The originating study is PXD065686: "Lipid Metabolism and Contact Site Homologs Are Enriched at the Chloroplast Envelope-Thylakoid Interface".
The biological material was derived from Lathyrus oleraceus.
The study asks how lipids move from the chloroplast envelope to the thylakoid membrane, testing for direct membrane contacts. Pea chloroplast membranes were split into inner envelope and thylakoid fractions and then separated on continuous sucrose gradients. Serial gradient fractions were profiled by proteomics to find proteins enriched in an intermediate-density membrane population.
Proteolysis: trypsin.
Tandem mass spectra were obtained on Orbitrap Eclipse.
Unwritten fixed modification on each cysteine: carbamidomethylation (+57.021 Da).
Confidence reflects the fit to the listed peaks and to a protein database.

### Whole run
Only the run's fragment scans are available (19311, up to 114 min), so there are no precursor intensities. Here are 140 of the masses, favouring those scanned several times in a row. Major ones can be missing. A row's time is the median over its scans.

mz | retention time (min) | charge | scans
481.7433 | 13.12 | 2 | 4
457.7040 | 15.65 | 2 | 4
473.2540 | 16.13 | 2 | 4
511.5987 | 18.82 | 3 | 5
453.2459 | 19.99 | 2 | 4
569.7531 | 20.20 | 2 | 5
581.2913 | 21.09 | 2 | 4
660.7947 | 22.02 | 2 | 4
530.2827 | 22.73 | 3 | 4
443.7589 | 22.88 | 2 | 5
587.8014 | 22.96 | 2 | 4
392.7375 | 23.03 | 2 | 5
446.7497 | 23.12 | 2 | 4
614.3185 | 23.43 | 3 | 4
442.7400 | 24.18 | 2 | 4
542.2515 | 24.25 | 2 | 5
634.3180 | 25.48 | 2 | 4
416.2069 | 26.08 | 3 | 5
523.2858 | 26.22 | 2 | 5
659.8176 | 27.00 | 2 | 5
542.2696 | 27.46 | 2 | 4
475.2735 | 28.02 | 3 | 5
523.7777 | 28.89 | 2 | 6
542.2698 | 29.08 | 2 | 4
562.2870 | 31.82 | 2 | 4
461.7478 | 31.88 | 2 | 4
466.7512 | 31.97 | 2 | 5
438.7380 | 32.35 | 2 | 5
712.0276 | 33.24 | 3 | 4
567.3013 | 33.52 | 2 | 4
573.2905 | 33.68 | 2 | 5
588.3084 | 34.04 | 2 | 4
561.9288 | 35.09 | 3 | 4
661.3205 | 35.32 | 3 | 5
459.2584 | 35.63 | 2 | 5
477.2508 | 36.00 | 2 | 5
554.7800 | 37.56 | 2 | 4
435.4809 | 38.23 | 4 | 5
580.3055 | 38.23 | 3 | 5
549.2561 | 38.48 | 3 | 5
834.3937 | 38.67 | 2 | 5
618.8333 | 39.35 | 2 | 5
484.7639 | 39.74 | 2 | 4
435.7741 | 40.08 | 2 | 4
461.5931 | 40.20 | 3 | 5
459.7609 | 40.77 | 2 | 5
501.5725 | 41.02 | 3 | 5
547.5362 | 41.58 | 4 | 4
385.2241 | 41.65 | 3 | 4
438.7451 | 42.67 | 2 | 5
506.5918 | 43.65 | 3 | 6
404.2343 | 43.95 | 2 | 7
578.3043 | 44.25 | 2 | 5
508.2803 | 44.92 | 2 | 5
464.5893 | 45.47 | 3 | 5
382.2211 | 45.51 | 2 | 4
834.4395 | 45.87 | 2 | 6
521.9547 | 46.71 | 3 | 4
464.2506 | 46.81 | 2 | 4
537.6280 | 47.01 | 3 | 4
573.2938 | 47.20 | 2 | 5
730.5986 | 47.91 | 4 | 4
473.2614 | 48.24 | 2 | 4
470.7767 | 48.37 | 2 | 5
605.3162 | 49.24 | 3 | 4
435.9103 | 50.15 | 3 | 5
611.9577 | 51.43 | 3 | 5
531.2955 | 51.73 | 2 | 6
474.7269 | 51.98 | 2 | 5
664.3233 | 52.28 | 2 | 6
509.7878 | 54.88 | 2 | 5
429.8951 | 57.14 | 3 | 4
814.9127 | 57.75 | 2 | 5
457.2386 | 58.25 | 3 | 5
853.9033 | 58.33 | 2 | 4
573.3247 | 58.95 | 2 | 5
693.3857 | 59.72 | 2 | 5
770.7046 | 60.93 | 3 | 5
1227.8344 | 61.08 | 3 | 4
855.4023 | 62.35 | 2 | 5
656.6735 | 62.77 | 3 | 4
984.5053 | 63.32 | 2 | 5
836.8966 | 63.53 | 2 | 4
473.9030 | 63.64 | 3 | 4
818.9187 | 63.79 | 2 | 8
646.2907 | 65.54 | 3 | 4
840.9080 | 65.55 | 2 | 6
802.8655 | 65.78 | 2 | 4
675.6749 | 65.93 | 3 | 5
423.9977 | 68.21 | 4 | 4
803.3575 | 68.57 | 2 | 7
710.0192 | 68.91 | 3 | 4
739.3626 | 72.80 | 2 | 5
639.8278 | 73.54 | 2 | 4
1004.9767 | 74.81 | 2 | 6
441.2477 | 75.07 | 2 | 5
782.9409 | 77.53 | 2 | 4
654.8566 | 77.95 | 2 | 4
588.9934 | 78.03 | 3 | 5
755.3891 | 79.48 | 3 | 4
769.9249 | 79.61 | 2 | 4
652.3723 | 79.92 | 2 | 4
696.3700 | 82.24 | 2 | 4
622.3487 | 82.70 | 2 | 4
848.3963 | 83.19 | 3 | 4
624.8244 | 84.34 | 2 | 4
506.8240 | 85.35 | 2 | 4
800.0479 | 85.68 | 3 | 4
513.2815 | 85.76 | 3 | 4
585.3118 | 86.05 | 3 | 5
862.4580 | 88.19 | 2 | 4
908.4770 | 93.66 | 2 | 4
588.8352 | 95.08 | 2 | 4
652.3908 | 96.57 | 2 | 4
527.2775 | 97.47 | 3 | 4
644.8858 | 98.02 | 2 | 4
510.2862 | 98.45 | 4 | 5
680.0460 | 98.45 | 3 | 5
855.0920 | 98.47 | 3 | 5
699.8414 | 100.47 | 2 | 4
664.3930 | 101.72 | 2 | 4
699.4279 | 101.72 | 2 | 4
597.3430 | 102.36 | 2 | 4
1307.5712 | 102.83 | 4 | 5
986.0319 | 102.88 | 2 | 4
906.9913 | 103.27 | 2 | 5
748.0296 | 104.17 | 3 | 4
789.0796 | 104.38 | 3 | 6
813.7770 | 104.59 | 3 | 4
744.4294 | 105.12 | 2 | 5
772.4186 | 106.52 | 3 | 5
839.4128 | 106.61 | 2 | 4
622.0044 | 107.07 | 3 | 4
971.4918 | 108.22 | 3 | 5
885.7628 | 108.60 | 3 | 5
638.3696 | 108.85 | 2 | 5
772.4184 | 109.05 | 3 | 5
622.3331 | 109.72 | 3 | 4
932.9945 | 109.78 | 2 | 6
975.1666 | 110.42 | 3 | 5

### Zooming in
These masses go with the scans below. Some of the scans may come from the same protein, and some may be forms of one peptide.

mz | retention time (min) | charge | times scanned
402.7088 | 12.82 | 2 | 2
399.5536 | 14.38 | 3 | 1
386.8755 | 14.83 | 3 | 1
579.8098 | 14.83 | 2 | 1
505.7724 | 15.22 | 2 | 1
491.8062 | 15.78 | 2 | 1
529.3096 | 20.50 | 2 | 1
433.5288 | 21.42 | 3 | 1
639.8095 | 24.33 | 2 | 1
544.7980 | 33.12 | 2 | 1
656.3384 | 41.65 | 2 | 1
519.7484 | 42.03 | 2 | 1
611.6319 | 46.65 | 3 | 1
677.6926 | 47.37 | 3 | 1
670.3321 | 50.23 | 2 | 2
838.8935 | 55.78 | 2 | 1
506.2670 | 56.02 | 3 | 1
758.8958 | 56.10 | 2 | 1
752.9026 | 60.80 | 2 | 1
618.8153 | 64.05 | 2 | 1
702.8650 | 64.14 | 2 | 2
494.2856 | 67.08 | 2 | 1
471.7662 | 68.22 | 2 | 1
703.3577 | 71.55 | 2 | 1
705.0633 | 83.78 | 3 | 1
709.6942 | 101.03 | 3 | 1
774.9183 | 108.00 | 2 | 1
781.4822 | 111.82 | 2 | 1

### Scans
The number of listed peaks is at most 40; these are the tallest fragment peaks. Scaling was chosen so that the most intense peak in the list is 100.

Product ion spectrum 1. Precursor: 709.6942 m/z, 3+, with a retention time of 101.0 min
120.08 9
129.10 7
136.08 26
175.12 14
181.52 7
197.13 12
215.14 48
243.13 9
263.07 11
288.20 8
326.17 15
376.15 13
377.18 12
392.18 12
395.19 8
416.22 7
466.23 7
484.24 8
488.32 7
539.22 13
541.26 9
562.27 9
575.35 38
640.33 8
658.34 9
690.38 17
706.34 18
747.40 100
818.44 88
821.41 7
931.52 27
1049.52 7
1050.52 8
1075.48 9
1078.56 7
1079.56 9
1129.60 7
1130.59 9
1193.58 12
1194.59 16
Ions assigned:
175.12,y1
288.20,y2
488.32,y4
575.35,y5
690.38,y6
747.40,y7
818.44,y8
931.52,y9
1078.56,y10
1193.58,y11
243.13,b2
658.34,b7
821.41,b8
1049.52,b10
326.17,b3-H2O
484.24,b5-H2O
541.26,b6-H2O
640.33,b7-H2O
215.14,a2
263.07,internal-DM(+15.99)
376.15,internal-LDM(+15.99)
392.18,internal-YLD
539.22,internal-YLDM(+15.99)
136.08,imm Y
1050.52,b10 M+1
1079.56,y10 M+1
Possible sequences:
- EITSAGVYLDM(+15.99)LAGDSSILR	firm
Source protein: SLH domain-containing protein (KIW84_022914, A0A9D4YFH8)

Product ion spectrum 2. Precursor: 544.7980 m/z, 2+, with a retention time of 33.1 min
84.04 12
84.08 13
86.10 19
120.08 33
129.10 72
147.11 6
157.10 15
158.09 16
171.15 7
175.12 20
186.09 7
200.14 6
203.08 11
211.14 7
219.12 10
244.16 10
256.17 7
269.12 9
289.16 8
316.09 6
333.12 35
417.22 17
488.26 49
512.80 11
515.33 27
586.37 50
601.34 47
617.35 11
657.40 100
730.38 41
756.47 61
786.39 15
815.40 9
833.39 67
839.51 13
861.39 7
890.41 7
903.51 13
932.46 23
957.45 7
Ions assigned:
175.12,y1
515.33,y5
586.37,y6
657.40,y7
756.47,y8
903.51,y9
186.09,b2
333.12,b3
815.40,b9
839.51,y9-CH4SO
269.12,b3-CH4SO
316.09,b3-NH3
158.09,a2
512.80,precursor-CH4SO++
86.10,imm L/I
Possible sequences:
- NAM(+15.99)VAAGALVR	firm
Source protein: Gamma carbonic anhydrase 2 (KIW84_050530, A0A9D4WJY9)

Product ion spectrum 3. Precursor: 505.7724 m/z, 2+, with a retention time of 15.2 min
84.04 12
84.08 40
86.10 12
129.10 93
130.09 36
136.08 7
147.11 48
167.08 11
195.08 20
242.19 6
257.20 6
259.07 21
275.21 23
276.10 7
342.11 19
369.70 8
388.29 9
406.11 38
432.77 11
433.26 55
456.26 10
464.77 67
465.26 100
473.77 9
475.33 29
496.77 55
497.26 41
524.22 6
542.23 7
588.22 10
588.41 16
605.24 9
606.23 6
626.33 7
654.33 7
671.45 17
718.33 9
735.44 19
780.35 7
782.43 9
Ions assigned:
147.11,y1
275.21,y2
388.29,y3
475.33,y4
588.41,y5
735.44,y6
276.10,b2
129.10,y1-H2O
130.09,y1-NH3
257.20,y2-H2O
671.45,y6-CH4SO
259.07,b2-NH3
406.11,b3-NH3
605.24,b5-H2O
606.23,b5-NH3
718.33,b6-H2O
473.77,precursor-CH4SO++
496.77,precursor-H2O++
497.26,precursor-NH3++
242.19,internal-LK
84.04,imm Q-NH3
84.08,imm K-NH3
86.10,imm L/I
Possible sequences:
- QM(+15.99)M(+15.99)LSLKK	firm
Source protein: SLH domain-containing protein (KIW84_022914, A0A9D4YFH8)

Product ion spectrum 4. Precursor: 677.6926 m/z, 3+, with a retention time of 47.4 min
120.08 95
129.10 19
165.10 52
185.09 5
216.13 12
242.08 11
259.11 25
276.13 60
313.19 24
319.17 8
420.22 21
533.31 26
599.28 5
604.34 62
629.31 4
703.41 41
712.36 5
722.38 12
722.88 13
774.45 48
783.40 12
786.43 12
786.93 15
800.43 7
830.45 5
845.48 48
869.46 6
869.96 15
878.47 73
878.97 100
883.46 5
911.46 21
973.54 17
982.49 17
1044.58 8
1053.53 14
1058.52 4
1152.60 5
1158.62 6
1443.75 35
Ions assigned:
319.17,y3
420.22,y4
533.31,y5
604.34,y6
703.41,y7
774.45,y8
845.48,y9
973.54,y10
1044.58,y11
1158.62,y12
1443.75,y15
722.38,y15++
786.43,y16++
878.47,y18++
276.13,b2
1058.52,b10
629.31,b12++
869.46,y18-H2O++
869.96,y18-NH3++
259.11,b2-NH3
185.09,internal-PS
216.13,internal-SK
313.19,internal-PSK
120.08,imm F
722.88,y15++ M+1
786.93,y16++ M+1
878.97,y18++ M+1
Possible sequences:
- FQPSKPSTNAQAAVALTSGR	firm
Source protein: SLH domain-containing protein (KIW84_022914, A0A9D4YFH8)

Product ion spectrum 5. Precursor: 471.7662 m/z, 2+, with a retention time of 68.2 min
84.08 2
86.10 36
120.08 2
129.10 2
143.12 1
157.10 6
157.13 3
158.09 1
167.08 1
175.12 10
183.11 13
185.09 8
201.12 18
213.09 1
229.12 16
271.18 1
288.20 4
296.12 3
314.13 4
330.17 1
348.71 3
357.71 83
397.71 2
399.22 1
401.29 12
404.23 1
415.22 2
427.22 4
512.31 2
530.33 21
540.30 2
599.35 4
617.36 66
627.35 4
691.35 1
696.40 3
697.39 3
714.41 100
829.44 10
Ions assigned:
175.12,y1
288.20,y2
401.29,y3
530.33,y4
617.36,y5
714.41,y6
357.71,y6++
829.44,y7
415.22,y7++
229.12,b2
158.09,y1-NH3
271.18,y2-NH3
512.31,y4-H2O
599.35,y5-H2O
696.40,y6-H2O
697.39,y6-NH3
348.71,y6-H2O++
201.12,a2
157.10,internal-PS-CO
167.08,internal-PS-H2O
185.09,internal-PS
213.09,internal-DP
296.12,internal-PSE-H2O
314.13,internal-PSE
330.17,internal-SEL
427.22,internal-PSEL
540.30,internal-PSELL
86.10,imm L/I
Possible sequences:
- IDPSELLR	firm
Source protein: PROP1-like PPR domain-containing protein (KIW84_074136, A0A9D4VTC2)

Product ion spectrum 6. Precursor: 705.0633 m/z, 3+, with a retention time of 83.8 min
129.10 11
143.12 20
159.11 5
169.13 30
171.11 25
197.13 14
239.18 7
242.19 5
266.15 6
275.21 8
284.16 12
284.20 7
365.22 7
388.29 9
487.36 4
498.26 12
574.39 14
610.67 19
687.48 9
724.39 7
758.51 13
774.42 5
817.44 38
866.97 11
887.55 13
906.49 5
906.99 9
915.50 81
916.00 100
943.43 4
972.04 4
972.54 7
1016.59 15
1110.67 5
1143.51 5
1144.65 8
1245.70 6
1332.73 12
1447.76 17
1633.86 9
Ions assigned:
275.21,y2
388.29,y3
487.36,y4
574.39,y5
687.48,y6
758.51,y7
887.55,y8
1016.59,y9
1144.65,y10
1245.70,y11
1332.73,y12
1447.76,y13
724.39,y13++
1633.86,y15
817.44,y15++
866.97,y16++
915.50,y17++
610.67,y17+++
972.04,y18++
171.11,b2
284.20,b3
129.10,y1-H2O
906.49,y17-H2O++
906.99,y17-NH3++
143.12,a2
169.13,internal-PV-CO
197.13,internal-PV
242.19,internal-LK
266.15,internal-PVS-H2O
284.16,internal-PVS
498.26,internal-PVSVD
916.00,y17++ M+1
972.54,y18++ M+1
Possible sequences:
- VAIPVSVDSTQEEALSVLKK	firm
Source protein: SLH domain-containing protein (KIW84_022914, A0A9D4YFH8)

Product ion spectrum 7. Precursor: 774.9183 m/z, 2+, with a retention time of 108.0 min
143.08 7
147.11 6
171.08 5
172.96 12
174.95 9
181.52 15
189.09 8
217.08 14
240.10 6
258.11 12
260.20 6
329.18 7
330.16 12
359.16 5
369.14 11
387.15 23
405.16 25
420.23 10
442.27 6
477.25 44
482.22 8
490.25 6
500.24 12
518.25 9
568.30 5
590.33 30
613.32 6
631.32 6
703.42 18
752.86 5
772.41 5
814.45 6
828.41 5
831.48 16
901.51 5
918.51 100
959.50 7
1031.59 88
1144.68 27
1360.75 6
Ions assigned:
147.11,y1
260.20,y2
420.23,y3
477.25,y4
590.33,y5
703.42,y6
831.48,y7
918.51,y8
1031.59,y9
1144.68,y10
1360.75,y12
189.09,b2
405.16,b4
518.25,b5
631.32,b6
959.50,b9
814.45,y7-NH3
171.08,b2-H2O
258.11,b3-H2O
387.15,b4-H2O
500.24,b5-H2O
613.32,b6-H2O
828.41,b8-H2O
490.25,a5
217.08,internal-SE
329.18,internal-LSQ
330.16,internal-SEI
442.27,internal-ILSQ
Possible sequences:
- STSEILSQILGCLK	firm
Source protein: PROP1-like PPR domain-containing protein (KIW84_074136, A0A9D4VTC2)

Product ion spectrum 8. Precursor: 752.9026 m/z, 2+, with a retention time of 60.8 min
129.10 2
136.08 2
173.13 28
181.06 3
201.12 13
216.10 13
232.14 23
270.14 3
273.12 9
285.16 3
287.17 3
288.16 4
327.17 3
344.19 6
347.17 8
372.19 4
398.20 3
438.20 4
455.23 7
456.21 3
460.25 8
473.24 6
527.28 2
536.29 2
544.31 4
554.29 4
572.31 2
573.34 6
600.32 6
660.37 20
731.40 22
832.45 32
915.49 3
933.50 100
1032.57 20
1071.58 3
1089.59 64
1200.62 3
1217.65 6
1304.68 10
Ions assigned:
232.14,y2
347.17,y3
460.25,y4
573.34,y5
660.37,y6
731.40,y7
832.45,y8
933.50,y9
1032.57,y10
1089.59,y11
1217.65,y12
1304.68,y13
201.12,b2
288.16,b3
473.24,b5
572.31,b6
915.49,y9-H2O
1071.58,y11-H2O
1200.62,y12-NH3
600.32,y12-H2O++
270.14,b3-H2O
398.20,b4-H2O
455.23,b5-H2O
456.21,b5-NH3
554.29,b6-H2O
173.13,a2
544.31,a6
216.10,internal-SQ
273.12,internal-SQG
285.16,internal-QGV
372.19,internal-SQGV
Possible sequences:
- SLSQGVTTASIIDGR	firm
Source protein: acetylglutamate kinase (KIW84_050929, A0A9D5AD54)

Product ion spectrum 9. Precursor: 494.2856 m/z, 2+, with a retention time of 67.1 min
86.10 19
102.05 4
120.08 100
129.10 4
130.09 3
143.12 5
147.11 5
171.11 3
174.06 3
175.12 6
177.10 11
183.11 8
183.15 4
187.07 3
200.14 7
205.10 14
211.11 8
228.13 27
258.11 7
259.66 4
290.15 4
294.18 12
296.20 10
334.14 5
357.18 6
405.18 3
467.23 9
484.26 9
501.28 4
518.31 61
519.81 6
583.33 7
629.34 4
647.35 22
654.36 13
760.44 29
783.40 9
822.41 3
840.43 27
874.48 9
Ions assigned:
175.12,y1
518.31,y4
259.66,y4++
647.35,y5
760.44,y6
874.48,y7
228.13,b2
501.28,y4-NH3
629.34,y5-H2O
211.11,b2-NH3
200.14,a2
357.18,internal-NIE
86.10,imm L/I
102.05,imm E
120.08,imm F
Possible sequences:
- LNIEPVFR	firm
Source protein: acetylglutamate kinase (KIW84_050929, A0A9D5AD54)

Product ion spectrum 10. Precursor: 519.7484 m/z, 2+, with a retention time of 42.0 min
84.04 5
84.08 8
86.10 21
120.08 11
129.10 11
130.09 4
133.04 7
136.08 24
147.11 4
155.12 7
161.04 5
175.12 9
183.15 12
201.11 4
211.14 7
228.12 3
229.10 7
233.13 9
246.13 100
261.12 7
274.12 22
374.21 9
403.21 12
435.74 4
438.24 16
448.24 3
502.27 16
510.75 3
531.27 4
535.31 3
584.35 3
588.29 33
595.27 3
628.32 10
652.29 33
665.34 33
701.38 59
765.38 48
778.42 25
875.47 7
Ions assigned:
175.12,y1
448.24,y3
595.27,y4
652.29,y5
765.38,y6
274.12,b2
531.27,y4-CH4SO
588.29,y5-CH4SO
701.38,y6-CH4SO
133.04,a1
246.13,a2
510.75,precursor-H2O++
86.10,imm L/I
Possible sequences:
- CIIGM(+15.99)CLR	firm
Source protein: PROP1-like PPR domain-containing protein (KIW84_074136, A0A9D4VTC2)

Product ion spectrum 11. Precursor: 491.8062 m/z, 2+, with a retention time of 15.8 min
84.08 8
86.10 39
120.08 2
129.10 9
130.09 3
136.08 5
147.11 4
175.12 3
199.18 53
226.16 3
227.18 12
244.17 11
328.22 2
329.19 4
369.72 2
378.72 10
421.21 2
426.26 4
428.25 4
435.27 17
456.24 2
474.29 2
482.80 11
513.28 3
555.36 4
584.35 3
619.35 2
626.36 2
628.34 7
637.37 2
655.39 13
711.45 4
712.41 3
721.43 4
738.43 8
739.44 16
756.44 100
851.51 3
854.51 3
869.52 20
Ions assigned:
147.11,y1
244.17,y2
428.25,y4
584.35,y5
655.39,y6
756.44,y7
378.72,y7++
869.52,y8
435.27,y8++
227.18,b2
328.22,b3
555.36,b5
129.10,y1-H2O
130.09,y1-NH3
226.16,y2-H2O
637.37,y6-H2O
738.43,y7-H2O
369.72,y7-H2O++
851.51,y8-H2O
426.26,y8-H2O++
721.43,b7-H2O
199.18,a2
482.80,precursor-H2O++
329.19,internal-TAR
84.08,imm K-NH3
86.10,imm L/I
Possible sequences:
- LLTARPSPK	firm
Source protein: acetylglutamate kinase (KIW84_050929, A0A9D5AD54)

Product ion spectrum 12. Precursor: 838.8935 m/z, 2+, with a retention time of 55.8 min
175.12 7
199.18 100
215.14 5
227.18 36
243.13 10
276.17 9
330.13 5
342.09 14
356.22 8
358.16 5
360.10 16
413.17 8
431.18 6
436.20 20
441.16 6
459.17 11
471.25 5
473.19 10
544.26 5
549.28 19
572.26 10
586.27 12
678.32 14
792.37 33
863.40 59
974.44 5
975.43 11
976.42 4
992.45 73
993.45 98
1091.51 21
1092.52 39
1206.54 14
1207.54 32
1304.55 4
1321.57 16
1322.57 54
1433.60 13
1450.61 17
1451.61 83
Ions assigned:
175.12,y1
276.17,y2
436.20,y3
549.28,y4
678.32,y5
792.37,y6
863.40,y7
992.45,y8
1091.51,y9
1206.54,y10
1321.57,y11
1450.61,y12
227.18,b2
356.22,b3
471.25,b4
586.27,b5
974.44,y8-H2O
1304.55,y11-NH3
199.18,a2
215.14,internal-IE-CO
243.13,internal-IE
330.13,internal-DDV
342.09,internal-EDD-H2O
358.16,internal-IED
360.10,internal-EDD
459.17,internal-EDDV
473.19,internal-IEDD
Possible sequences:
- IIEDDVEANELCTR	firm
Source protein: SLH domain-containing protein (KIW84_022914, A0A9D4YFH8)

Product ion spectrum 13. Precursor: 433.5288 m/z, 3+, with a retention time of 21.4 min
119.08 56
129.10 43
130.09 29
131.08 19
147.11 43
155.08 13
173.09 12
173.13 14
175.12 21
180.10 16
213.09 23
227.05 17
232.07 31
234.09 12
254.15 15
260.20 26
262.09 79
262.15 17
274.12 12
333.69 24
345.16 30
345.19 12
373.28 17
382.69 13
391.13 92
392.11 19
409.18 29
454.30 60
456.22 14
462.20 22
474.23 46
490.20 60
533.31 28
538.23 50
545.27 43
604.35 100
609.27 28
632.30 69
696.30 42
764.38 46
Ions assigned:
175.12,y1
262.15,y2
409.18,y3
538.23,y4
609.27,y5
696.30,y6
262.09,b2
391.13,b3
490.20,b4
474.23,y4-CH4SO
545.27,y5-CH4SO
632.30,y6-CH4SO
234.09,a2
462.20,a4
Possible sequences:
- M(+15.99)NEVISAEM(+15.99)SR	firm
Source protein: SLH domain-containing protein (KIW84_022914, A0A9D4YFH8)
Another precursor seems to contribute: TCACLLK [z=2] - y1 147.11, y2 260.20, y3 373.28, y4 533.31, y5 604.35, y6 764.38

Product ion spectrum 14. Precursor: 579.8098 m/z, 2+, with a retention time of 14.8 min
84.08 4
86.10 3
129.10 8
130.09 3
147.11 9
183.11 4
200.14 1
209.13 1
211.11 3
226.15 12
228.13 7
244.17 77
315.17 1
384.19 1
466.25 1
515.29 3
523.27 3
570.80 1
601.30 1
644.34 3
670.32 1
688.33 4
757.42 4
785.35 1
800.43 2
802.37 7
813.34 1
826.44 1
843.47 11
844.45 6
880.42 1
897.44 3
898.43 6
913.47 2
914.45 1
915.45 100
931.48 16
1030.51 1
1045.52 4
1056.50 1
Ions assigned:
147.11,y1
244.17,y2
515.29,y4
757.42,y6
844.45,y7
931.48,y8
466.25,y8++
1045.52,y9
523.27,y9++
228.13,b2
315.17,b3
800.43,b7
915.45,b8
129.10,y1-H2O
130.09,y1-NH3
226.15,y2-H2O
826.44,y7-H2O
913.47,y8-H2O
914.45,y8-NH3
211.11,b2-NH3
384.19,b4-H2O
897.44,b8-H2O
898.43,b8-NH3
200.14,a2
570.80,precursor-H2O++
84.08,imm K-NH3
86.10,imm L/I
Possible sequences:
- LNSSLERDPK	firm
Source protein: SLH domain-containing protein (KIW84_022914, A0A9D4YFH8)

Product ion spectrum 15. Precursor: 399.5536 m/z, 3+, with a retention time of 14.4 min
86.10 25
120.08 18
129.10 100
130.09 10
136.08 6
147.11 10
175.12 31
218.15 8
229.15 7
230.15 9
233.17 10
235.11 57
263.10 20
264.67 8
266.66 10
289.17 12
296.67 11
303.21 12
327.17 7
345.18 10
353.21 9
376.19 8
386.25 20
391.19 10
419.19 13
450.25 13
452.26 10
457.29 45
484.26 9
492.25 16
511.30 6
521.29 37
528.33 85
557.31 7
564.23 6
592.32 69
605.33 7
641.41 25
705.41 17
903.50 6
Ions assigned:
175.12,y1
303.21,y2
450.25,y3
521.29,y4
592.32,y5
296.67,y5++
705.41,y6
353.21,y6++
484.26,y8++
230.15,b2
345.18,b3
492.25,b4
605.33,b5
386.25,y3-CH4SO
457.29,y4-CH4SO
528.33,y5-CH4SO
264.67,y5-CH4SO++
641.41,y6-CH4SO
903.50,y8-CH4SO
452.26,y8-CH4SO++
327.17,b3-H2O
376.19,internal-DFI
86.10,imm L/I
120.08,imm F
Possible sequences:
- TKDFIAAM(+15.99)KR	firm
Source protein: Large ribosomal subunit protein uL4c (KIW84_046333, A0A9D4XMU7)

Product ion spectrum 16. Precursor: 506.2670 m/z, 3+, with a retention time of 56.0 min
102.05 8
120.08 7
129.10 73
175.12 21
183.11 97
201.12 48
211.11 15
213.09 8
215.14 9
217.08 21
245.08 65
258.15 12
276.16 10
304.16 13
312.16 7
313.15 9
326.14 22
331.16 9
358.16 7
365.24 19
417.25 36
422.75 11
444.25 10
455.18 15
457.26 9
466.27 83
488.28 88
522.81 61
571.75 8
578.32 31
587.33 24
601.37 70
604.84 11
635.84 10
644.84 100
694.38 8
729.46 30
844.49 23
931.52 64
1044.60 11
Ions assigned:
175.12,y1
304.16,y2
417.25,y3
488.28,y4
601.37,y5
729.46,y6
365.24,y6++
844.49,y7
422.75,y7++
931.52,y8
466.27,y8++
1044.60,y9
522.81,y9++
587.33,y10++
644.84,y11++
694.38,y12++
457.26,y8-H2O++
578.32,y10-H2O++
635.84,y11-H2O++
211.11,b2-H2O
326.14,b3-H2O
455.18,b4-H2O
102.05,a1
201.12,a2
217.08,internal-DE-CO
245.08,internal-DE
313.15,internal-SDK-H2O
331.16,internal-SDK
358.16,internal-DEI
444.25,internal-ISDK
Possible sequences:
- EVDEISDKLALER	firm
Source protein: SLH domain-containing protein (KIW84_022914, A0A9D4YFH8)

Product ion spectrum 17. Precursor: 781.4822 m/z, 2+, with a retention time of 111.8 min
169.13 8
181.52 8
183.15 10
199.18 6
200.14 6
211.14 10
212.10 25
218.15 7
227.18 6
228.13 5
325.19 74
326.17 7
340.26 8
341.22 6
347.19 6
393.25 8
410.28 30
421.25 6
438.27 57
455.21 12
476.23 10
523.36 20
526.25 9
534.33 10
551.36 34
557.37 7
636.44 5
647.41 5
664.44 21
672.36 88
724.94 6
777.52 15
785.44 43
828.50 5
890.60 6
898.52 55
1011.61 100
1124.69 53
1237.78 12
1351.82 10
Ions assigned:
218.15,y2
347.19,y3
476.23,y4
672.36,y6
785.44,y7
898.52,y8
1011.61,y9
1124.69,y10
1237.78,y11
1351.82,y12
724.94,y13++
211.14,b2
325.19,b3
438.27,b4
551.36,b5
664.44,b6
777.52,b7
890.60,b8
200.14,y2-H2O
421.25,b4-NH3
534.33,b5-NH3
647.41,b6-NH3
183.15,a2
410.28,a4
523.36,a5
636.44,a6
199.18,internal-LI-CO
212.10,internal-PN
227.18,internal-LI
228.13,internal-NL
326.17,internal-PVE
340.26,internal-LII
341.22,internal-NLI
455.21,internal-PVEE
526.25,internal-PVEEA
Possible sequences:
- LPNLIILLPVEEAK	firm
Source protein: PROP1-like PPR domain-containing protein (KIW84_074136, A0A9D4VTC2)

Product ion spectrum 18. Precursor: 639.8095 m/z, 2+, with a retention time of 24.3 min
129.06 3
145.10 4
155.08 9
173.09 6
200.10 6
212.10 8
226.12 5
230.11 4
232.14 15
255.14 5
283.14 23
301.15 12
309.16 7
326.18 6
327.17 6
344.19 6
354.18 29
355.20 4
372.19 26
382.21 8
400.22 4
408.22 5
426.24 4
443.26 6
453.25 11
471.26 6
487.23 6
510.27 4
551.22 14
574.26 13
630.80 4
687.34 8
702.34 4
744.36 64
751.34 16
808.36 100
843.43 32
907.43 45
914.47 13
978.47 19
Ions assigned:
232.14,y2
551.22,y5
751.34,y7
808.36,y8
907.43,y9
978.47,y10
129.06,b2
200.10,b3
301.15,b4
372.19,b5
471.26,b6
487.23,y5-CH4SO
574.26,y6-CH4SO
687.34,y7-CH4SO
744.36,y8-CH4SO
843.43,y9-CH4SO
914.47,y10-CH4SO
283.14,b4-H2O
354.18,b5-H2O
453.25,b6-H2O
510.27,b7-H2O
344.19,a5
443.26,a6
630.80,precursor-H2O++
145.10,internal-AT-CO
155.08,internal-AT-H2O
173.09,internal-AT
212.10,internal-GAT-H2O
230.11,internal-GAT
Possible sequences:
- AGATAVGLSGM(+15.99)DGR	firm
Source protein: acetylglutamate kinase (KIW84_050929, A0A9D5AD54)

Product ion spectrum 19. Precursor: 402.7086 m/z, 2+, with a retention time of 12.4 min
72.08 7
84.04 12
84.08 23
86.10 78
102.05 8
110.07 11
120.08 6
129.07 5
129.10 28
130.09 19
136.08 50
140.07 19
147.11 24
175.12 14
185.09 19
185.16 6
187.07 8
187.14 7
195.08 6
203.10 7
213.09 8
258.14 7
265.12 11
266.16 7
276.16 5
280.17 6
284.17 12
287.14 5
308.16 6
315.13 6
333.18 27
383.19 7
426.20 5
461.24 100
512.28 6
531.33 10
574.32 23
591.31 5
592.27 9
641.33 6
Ions assigned:
147.11,y1
276.16,y2
333.18,y3
461.24,y5
574.32,y6
129.10,y1-H2O
130.09,y1-NH3
258.14,y2-H2O
213.09,b2-H2O
383.19,b4-H2O
102.05,a1
203.10,a2
129.07,internal-GA
187.07,internal-GE
315.13,internal-GAGE
84.04,imm E-H2O
84.08,imm K-NH3
86.10,imm L/I
Possible sequences:
- ETIGAGEK	firm
Source protein: PROP1-like PPR domain-containing protein (KIW84_074136, A0A9D4VTC2)

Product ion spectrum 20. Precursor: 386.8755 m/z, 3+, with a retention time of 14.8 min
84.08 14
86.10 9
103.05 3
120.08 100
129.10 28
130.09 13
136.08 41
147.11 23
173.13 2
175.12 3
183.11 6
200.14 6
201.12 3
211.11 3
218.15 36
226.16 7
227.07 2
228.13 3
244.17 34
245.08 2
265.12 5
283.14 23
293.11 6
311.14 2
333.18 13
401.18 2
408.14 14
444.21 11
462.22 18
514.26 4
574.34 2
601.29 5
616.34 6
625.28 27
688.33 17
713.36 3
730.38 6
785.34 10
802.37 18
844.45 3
Same neutral mass as scan 14, at another charge and at about the same time. Recurring here: that scan's b2, y1, y2 and y7.
Ions assigned:
147.11,y1
244.17,y2
844.45,y7
228.13,b2
129.10,y1-H2O
130.09,y1-NH3
226.16,y2-H2O
514.26,y9-H2O++
211.11,b2-NH3
200.14,a2
84.08,imm K-NH3
86.10,imm L/I
Possible sequences:
- LNSSLERDPK	good
Source protein: SLH domain-containing protein (KIW84_022914, A0A9D4YFH8)

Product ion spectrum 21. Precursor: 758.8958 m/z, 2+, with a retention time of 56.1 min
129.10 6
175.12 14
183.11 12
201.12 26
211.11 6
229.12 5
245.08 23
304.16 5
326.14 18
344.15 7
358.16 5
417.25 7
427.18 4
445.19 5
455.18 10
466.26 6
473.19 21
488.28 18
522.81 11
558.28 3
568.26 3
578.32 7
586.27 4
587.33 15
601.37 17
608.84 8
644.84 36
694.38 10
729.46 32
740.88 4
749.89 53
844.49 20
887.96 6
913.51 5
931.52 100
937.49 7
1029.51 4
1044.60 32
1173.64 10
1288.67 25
Same neutral mass as scan 16, at another charge and at about the same time. The peaks in common include scan 16's y7, y8, y8++, y9, y9++, y10++, y11++ and y12++.
Ions assigned:
175.12,y1
304.16,y2
417.25,y3
488.28,y4
601.37,y5
729.46,y6
844.49,y7
931.52,y8
466.26,y8++
1044.60,y9
522.81,y9++
1173.64,y10
587.33,y10++
1288.67,y11
644.84,y11++
694.38,y12++
229.12,b2
344.15,b3
473.19,b4
586.27,b5
1029.51,b9
913.51,y8-H2O
578.32,y10-H2O++
211.11,b2-H2O
326.14,b3-H2O
455.18,b4-H2O
568.26,b5-H2O
201.12,a2
445.19,a4
558.28,a5
749.89,precursor-H2O++
245.08,internal-DE
358.16,internal-DEI
Possible sequences:
- EVDEISDKLALER	firm
Source protein: SLH domain-containing protein (KIW84_022914, A0A9D4YFH8)

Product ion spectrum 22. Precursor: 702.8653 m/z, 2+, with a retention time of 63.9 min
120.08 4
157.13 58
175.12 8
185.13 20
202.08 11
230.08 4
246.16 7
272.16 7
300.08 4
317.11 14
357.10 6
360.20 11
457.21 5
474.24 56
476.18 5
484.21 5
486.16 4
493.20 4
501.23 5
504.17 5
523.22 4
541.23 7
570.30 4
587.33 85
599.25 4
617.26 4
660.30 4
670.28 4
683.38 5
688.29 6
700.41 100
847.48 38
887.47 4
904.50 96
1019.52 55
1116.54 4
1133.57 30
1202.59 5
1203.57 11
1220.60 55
Ions assigned:
175.12,y1
246.16,y2
360.20,y3
474.24,y4
587.33,y5
700.41,y6
847.48,y7
904.50,y8
1019.52,y9
1133.57,y10
1220.60,y11
185.13,b2
272.16,b3
501.23,b5
457.21,y4-NH3
570.30,y5-NH3
683.38,y6-NH3
887.47,y8-NH3
1116.54,y10-NH3
1202.59,y11-H2O
1203.57,y11-NH3
484.21,b5-NH3
541.23,b6-NH3
688.29,b7-NH3
157.13,a2
202.08,internal-SN
230.08,internal-ND
317.11,internal-SND
120.08,imm F
Possible sequences:
- ALSNDGFLLNNAR	firm
Source protein: DUF1990 domain-containing protein (KIW84_043125, A0A9D5AU14)

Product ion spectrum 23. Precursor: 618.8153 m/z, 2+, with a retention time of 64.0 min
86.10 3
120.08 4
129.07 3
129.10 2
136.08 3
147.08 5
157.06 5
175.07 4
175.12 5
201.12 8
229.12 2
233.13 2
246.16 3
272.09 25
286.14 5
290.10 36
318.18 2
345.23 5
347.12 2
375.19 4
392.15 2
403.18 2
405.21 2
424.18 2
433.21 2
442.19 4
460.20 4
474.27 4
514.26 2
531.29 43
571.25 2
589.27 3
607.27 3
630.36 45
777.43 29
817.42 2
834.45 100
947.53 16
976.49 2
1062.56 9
Ions assigned:
175.12,y1
246.16,y2
345.23,y3
474.27,y4
531.29,y5
630.36,y6
777.43,y7
834.45,y8
947.53,y9
1062.56,y10
175.07,b2
290.10,b3
403.18,b4
460.20,b5
607.27,b6
514.26,y5-NH3
817.42,y8-NH3
157.06,b2-H2O
272.09,b3-H2O
442.19,b5-H2O
589.27,b6-H2O
147.08,a2
375.19,a4
201.12,internal-DL-CO
229.12,internal-DL
286.14,internal-DLG
318.18,internal-LGF
433.21,internal-DLGF
86.10,imm L/I
120.08,imm F
Possible sequences:
- SSDLGFVGEVAR	firm
Source protein: acetylglutamate kinase (KIW84_050929, A0A9D5AD54)

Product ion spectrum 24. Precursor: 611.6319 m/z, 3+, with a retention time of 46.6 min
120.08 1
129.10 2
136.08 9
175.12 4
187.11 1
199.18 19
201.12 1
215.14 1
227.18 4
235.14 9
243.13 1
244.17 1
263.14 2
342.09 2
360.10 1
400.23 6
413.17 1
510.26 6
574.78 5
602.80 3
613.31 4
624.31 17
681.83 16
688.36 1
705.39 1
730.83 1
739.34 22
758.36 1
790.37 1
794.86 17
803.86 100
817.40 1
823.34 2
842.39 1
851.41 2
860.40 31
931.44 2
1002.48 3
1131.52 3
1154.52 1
Relative to scan 12, the neutral mass is about 156.10 Da heavier. Recurring here: scan 12's b2 and y1. Moved by the same mass: scan 12's y4 to 705.39 (y5 here).
Ions assigned:
175.12,y1
705.39,y5
510.26,y8++
574.78,y9++
624.31,y10++
681.83,y11++
739.34,y12++
803.86,y13++
860.40,y14++
227.18,b2
688.36,y5-NH3
817.40,y6-NH3
931.44,y7-NH3
1002.48,y8-NH3
1131.52,y9-NH3
730.83,y12-NH3++
794.86,y13-H2O++
199.18,a2
215.14,internal-IE-CO
243.13,internal-IE
342.09,internal-EDD-H2O
360.10,internal-EDD
Possible sequences:
- IIEDDVEANELCTRR	firm
Source protein: SLH domain-containing protein (KIW84_022914, A0A9D4YFH8)

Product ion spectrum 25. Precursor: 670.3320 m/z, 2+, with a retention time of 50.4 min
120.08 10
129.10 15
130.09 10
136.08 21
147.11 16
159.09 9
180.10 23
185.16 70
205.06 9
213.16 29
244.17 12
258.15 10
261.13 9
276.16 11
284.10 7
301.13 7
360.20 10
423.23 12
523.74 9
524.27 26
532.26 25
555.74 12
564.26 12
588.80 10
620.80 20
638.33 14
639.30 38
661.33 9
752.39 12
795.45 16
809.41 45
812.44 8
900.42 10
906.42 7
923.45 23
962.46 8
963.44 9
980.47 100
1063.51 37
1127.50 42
Ions assigned:
147.11,y1
276.16,y2
423.23,y3
524.27,y4
639.30,y5
752.39,y6
809.41,y7
923.45,y8
980.47,y9
1127.50,y10
564.26,y10++
620.80,y11++
213.16,b2
360.20,b3
129.10,y1-H2O
130.09,y1-NH3
258.15,y2-H2O
906.42,y8-NH3
962.46,y9-H2O
963.44,y9-NH3
1063.51,y10-CH4SO
532.26,y10-CH4SO++
555.74,y10-NH3++
588.80,y11-CH4SO++
900.42,b9-NH3
185.16,a2
638.33,precursor-CH4SO++
661.33,precursor-H2O++
205.06,internal-M(+15.99)G
261.13,internal-LM(+15.99)
120.08,imm F
Possible sequences:
- VLM(+15.99)GNGIDTFEK	firm
Source protein: DUF1990 domain-containing protein (KIW84_043125, A0A9D5AU14)

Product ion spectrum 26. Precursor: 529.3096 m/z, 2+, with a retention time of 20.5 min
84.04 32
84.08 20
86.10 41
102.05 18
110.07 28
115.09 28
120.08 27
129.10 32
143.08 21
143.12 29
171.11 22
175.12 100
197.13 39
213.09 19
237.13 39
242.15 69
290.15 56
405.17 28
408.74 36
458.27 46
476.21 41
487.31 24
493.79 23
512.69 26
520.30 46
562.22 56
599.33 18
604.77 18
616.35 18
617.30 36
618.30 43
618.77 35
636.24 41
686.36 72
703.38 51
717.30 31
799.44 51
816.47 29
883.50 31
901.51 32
Ions assigned:
175.12,y1
487.31,y4
616.35,y5
703.38,y6
816.47,y7
408.74,y7++
458.27,y8++
493.79,y9++
143.08,b2
242.15,b3
883.50,b9
599.33,y5-NH3
686.36,y6-NH3
799.44,y7-NH3
115.09,a2
520.30,precursor-H2O++
143.12,internal-AV-CO
171.11,internal-AV
84.04,imm E-H2O
86.10,imm L/I
102.05,imm E
Possible sequences:
- AAVLSEVGRR	firm
Source protein: SLH domain-containing protein (KIW84_022914, A0A9D4YFH8)

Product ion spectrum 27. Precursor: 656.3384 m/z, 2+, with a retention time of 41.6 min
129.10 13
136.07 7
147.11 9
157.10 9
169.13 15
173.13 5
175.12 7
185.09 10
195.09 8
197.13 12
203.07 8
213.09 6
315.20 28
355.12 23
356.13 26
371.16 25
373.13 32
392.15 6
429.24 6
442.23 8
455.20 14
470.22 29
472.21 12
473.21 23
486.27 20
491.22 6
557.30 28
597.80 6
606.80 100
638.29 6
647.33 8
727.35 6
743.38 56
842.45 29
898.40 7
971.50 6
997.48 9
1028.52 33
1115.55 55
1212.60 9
Ions assigned:
147.11,y1
315.20,y3
429.24,y4
486.27,y5
557.30,y6
743.38,y7
842.45,y8
971.50,y9
1028.52,y10
1115.55,y11
1212.60,y12
606.80,y12++
197.13,b2
470.22,b5
997.48,b10
129.10,y1-H2O
597.80,y12-H2O++
169.13,a2
442.23,a5
647.33,precursor-H2O++
157.10,internal-PS-CO
185.09,internal-PS
371.16,internal-PSGE
Possible sequences:
- VPSGEVWAGNPAK	firm
Source protein: Gamma carbonic anhydrase 2 (KIW84_050530, A0A9D4WJY9)

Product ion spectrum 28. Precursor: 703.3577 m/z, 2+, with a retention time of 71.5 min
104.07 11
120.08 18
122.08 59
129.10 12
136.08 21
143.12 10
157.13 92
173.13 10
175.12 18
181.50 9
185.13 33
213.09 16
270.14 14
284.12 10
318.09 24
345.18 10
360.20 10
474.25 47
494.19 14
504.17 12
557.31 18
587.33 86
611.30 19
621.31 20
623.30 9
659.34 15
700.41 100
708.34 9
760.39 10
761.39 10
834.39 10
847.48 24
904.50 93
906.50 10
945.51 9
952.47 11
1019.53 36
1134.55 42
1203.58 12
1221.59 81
Against scan 22, the neutral mass is about 0.98 Da heavier. Shared peaks include that scan's y1, y3, y4, y5, y6, y7, y8 and y9. Shifted by that mass: scan 22's y10 to 1134.55, y11 to 1221.59.
Ions assigned:
175.12,y1
360.20,y3
474.25,y4
587.33,y5
700.41,y6
847.48,y7
904.50,y8
1019.53,y9
1134.55,y10
1221.59,y11
611.30,y11++
185.13,b2
1203.58,y11-H2O
157.13,a2
318.09,internal-SN(+0.98)D
120.08,imm F
Possible sequences:
- ALSN(+0.98)DGFLLNNAR	firm
Source protein: DUF1990 domain-containing protein (KIW84_043125, A0A9D5AU14)

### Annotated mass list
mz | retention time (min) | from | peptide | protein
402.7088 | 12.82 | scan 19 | ETIGAGEK | PROP1-like PPR domain-containing protein (A0A9D4VTC2)
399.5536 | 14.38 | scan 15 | TKDFIAAM(+15.99)KR | Large ribosomal subunit protein uL4c (A0A9D4XMU7)
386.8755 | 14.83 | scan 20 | LNSSLERDPK | SLH domain-containing protein (A0A9D4YFH8)
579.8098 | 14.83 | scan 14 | LNSSLERDPK | SLH domain-containing protein (A0A9D4YFH8)
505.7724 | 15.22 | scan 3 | QM(+15.99)M(+15.99)LSLKK | SLH domain-containing protein (A0A9D4YFH8)
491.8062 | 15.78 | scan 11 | LLTARPSPK | acetylglutamate kinase (A0A9D5AD54)
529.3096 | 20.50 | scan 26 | AAVLSEVGRR | SLH domain-containing protein (A0A9D4YFH8)
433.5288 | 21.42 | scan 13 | M(+15.99)NEVISAEM(+15.99)SR | SLH domain-containing protein (A0A9D4YFH8)
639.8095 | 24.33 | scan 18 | AGATAVGLSGM(+15.99)DGR | acetylglutamate kinase (A0A9D5AD54)
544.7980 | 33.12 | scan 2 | NAM(+15.99)VAAGALVR | Gamma carbonic anhydrase 2 (A0A9D4WJY9)
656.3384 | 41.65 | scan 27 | VPSGEVWAGNPAK | Gamma carbonic anhydrase 2 (A0A9D4WJY9)
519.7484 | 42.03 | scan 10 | CIIGM(+15.99)CLR | PROP1-like PPR domain-containing protein (A0A9D4VTC2)
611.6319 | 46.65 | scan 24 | IIEDDVEANELCTRR | SLH domain-containing protein (A0A9D4YFH8)
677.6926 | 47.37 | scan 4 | FQPSKPSTNAQAAVALTSGR | SLH domain-containing protein (A0A9D4YFH8)
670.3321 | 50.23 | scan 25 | VLM(+15.99)GNGIDTFEK | DUF1990 domain-containing protein (A0A9D5AU14)
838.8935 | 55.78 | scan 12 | IIEDDVEANELCTR | SLH domain-containing protein (A0A9D4YFH8)
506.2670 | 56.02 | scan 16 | EVDEISDKLALER | SLH domain-containing protein (A0A9D4YFH8)
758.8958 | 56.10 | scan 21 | EVDEISDKLALER | SLH domain-containing protein (A0A9D4YFH8)
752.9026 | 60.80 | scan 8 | SLSQGVTTASIIDGR | acetylglutamate kinase (A0A9D5AD54)
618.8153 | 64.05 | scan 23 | SSDLGFVGEVAR | acetylglutamate kinase (A0A9D5AD54)
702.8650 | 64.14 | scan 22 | ALSNDGFLLNNAR | DUF1990 domain-containing protein (A0A9D5AU14)
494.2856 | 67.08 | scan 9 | LNIEPVFR | acetylglutamate kinase (A0A9D5AD54)
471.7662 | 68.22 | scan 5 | IDPSELLR | PROP1-like PPR domain-containing protein (A0A9D4VTC2)
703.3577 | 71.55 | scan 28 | ALSN(+0.98)DGFLLNNAR | DUF1990 domain-containing protein (A0A9D5AU14)
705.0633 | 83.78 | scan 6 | VAIPVSVDSTQEEALSVLKK | SLH domain-containing protein (A0A9D4YFH8)
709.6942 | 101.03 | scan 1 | EITSAGVYLDM(+15.99)LAGDSSILR | SLH domain-containing protein (A0A9D4YFH8)
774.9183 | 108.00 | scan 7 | STSEILSQILGCLK | PROP1-like PPR domain-containing protein (A0A9D4VTC2)
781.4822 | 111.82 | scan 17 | LPNLIILLPVEEAK | PROP1-like PPR domain-containing protein (A0A9D4VTC2)

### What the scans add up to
- Scans 1, 3, 4, 6, 12, 13, 14, 16, 20, 21, 24 and 26: 10 peptides of SLH domain-containing protein (KIW84_022914, A0A9D4YFH8). These scans cover residues 139-158, 161-175, 184-193, 297-316, 325-355, 435-455 and 511-520 of its 527 residues.
- Scans 2 and 27: 2 peptides of Gamma carbonic anhydrase 2 (KIW84_050530, A0A9D4WJY9). These scans cover residues 160-170 and 175-187 of its 273 residues.
- Scans 5, 7, 10, 17 and 19: 5 peptides of PROP1-like PPR domain-containing protein (KIW84_074136, A0A9D4VTC2). These scans cover residues 395-402, 821-828, 864-885 and 982-995 of its 1087 residues.
- Scans 8, 9, 11, 18 and 23: 5 peptides of acetylglutamate kinase (KIW84_050929, A0A9D5AD54). These scans cover residues 131-138, 171-205 and 306-320 of its 341 residues.
- Scans 22, 25 and 28: 2 peptides of DUF1990 domain-containing protein (KIW84_043125, A0A9D5AU14). These scans cover residues 46-70 of its 207 residues.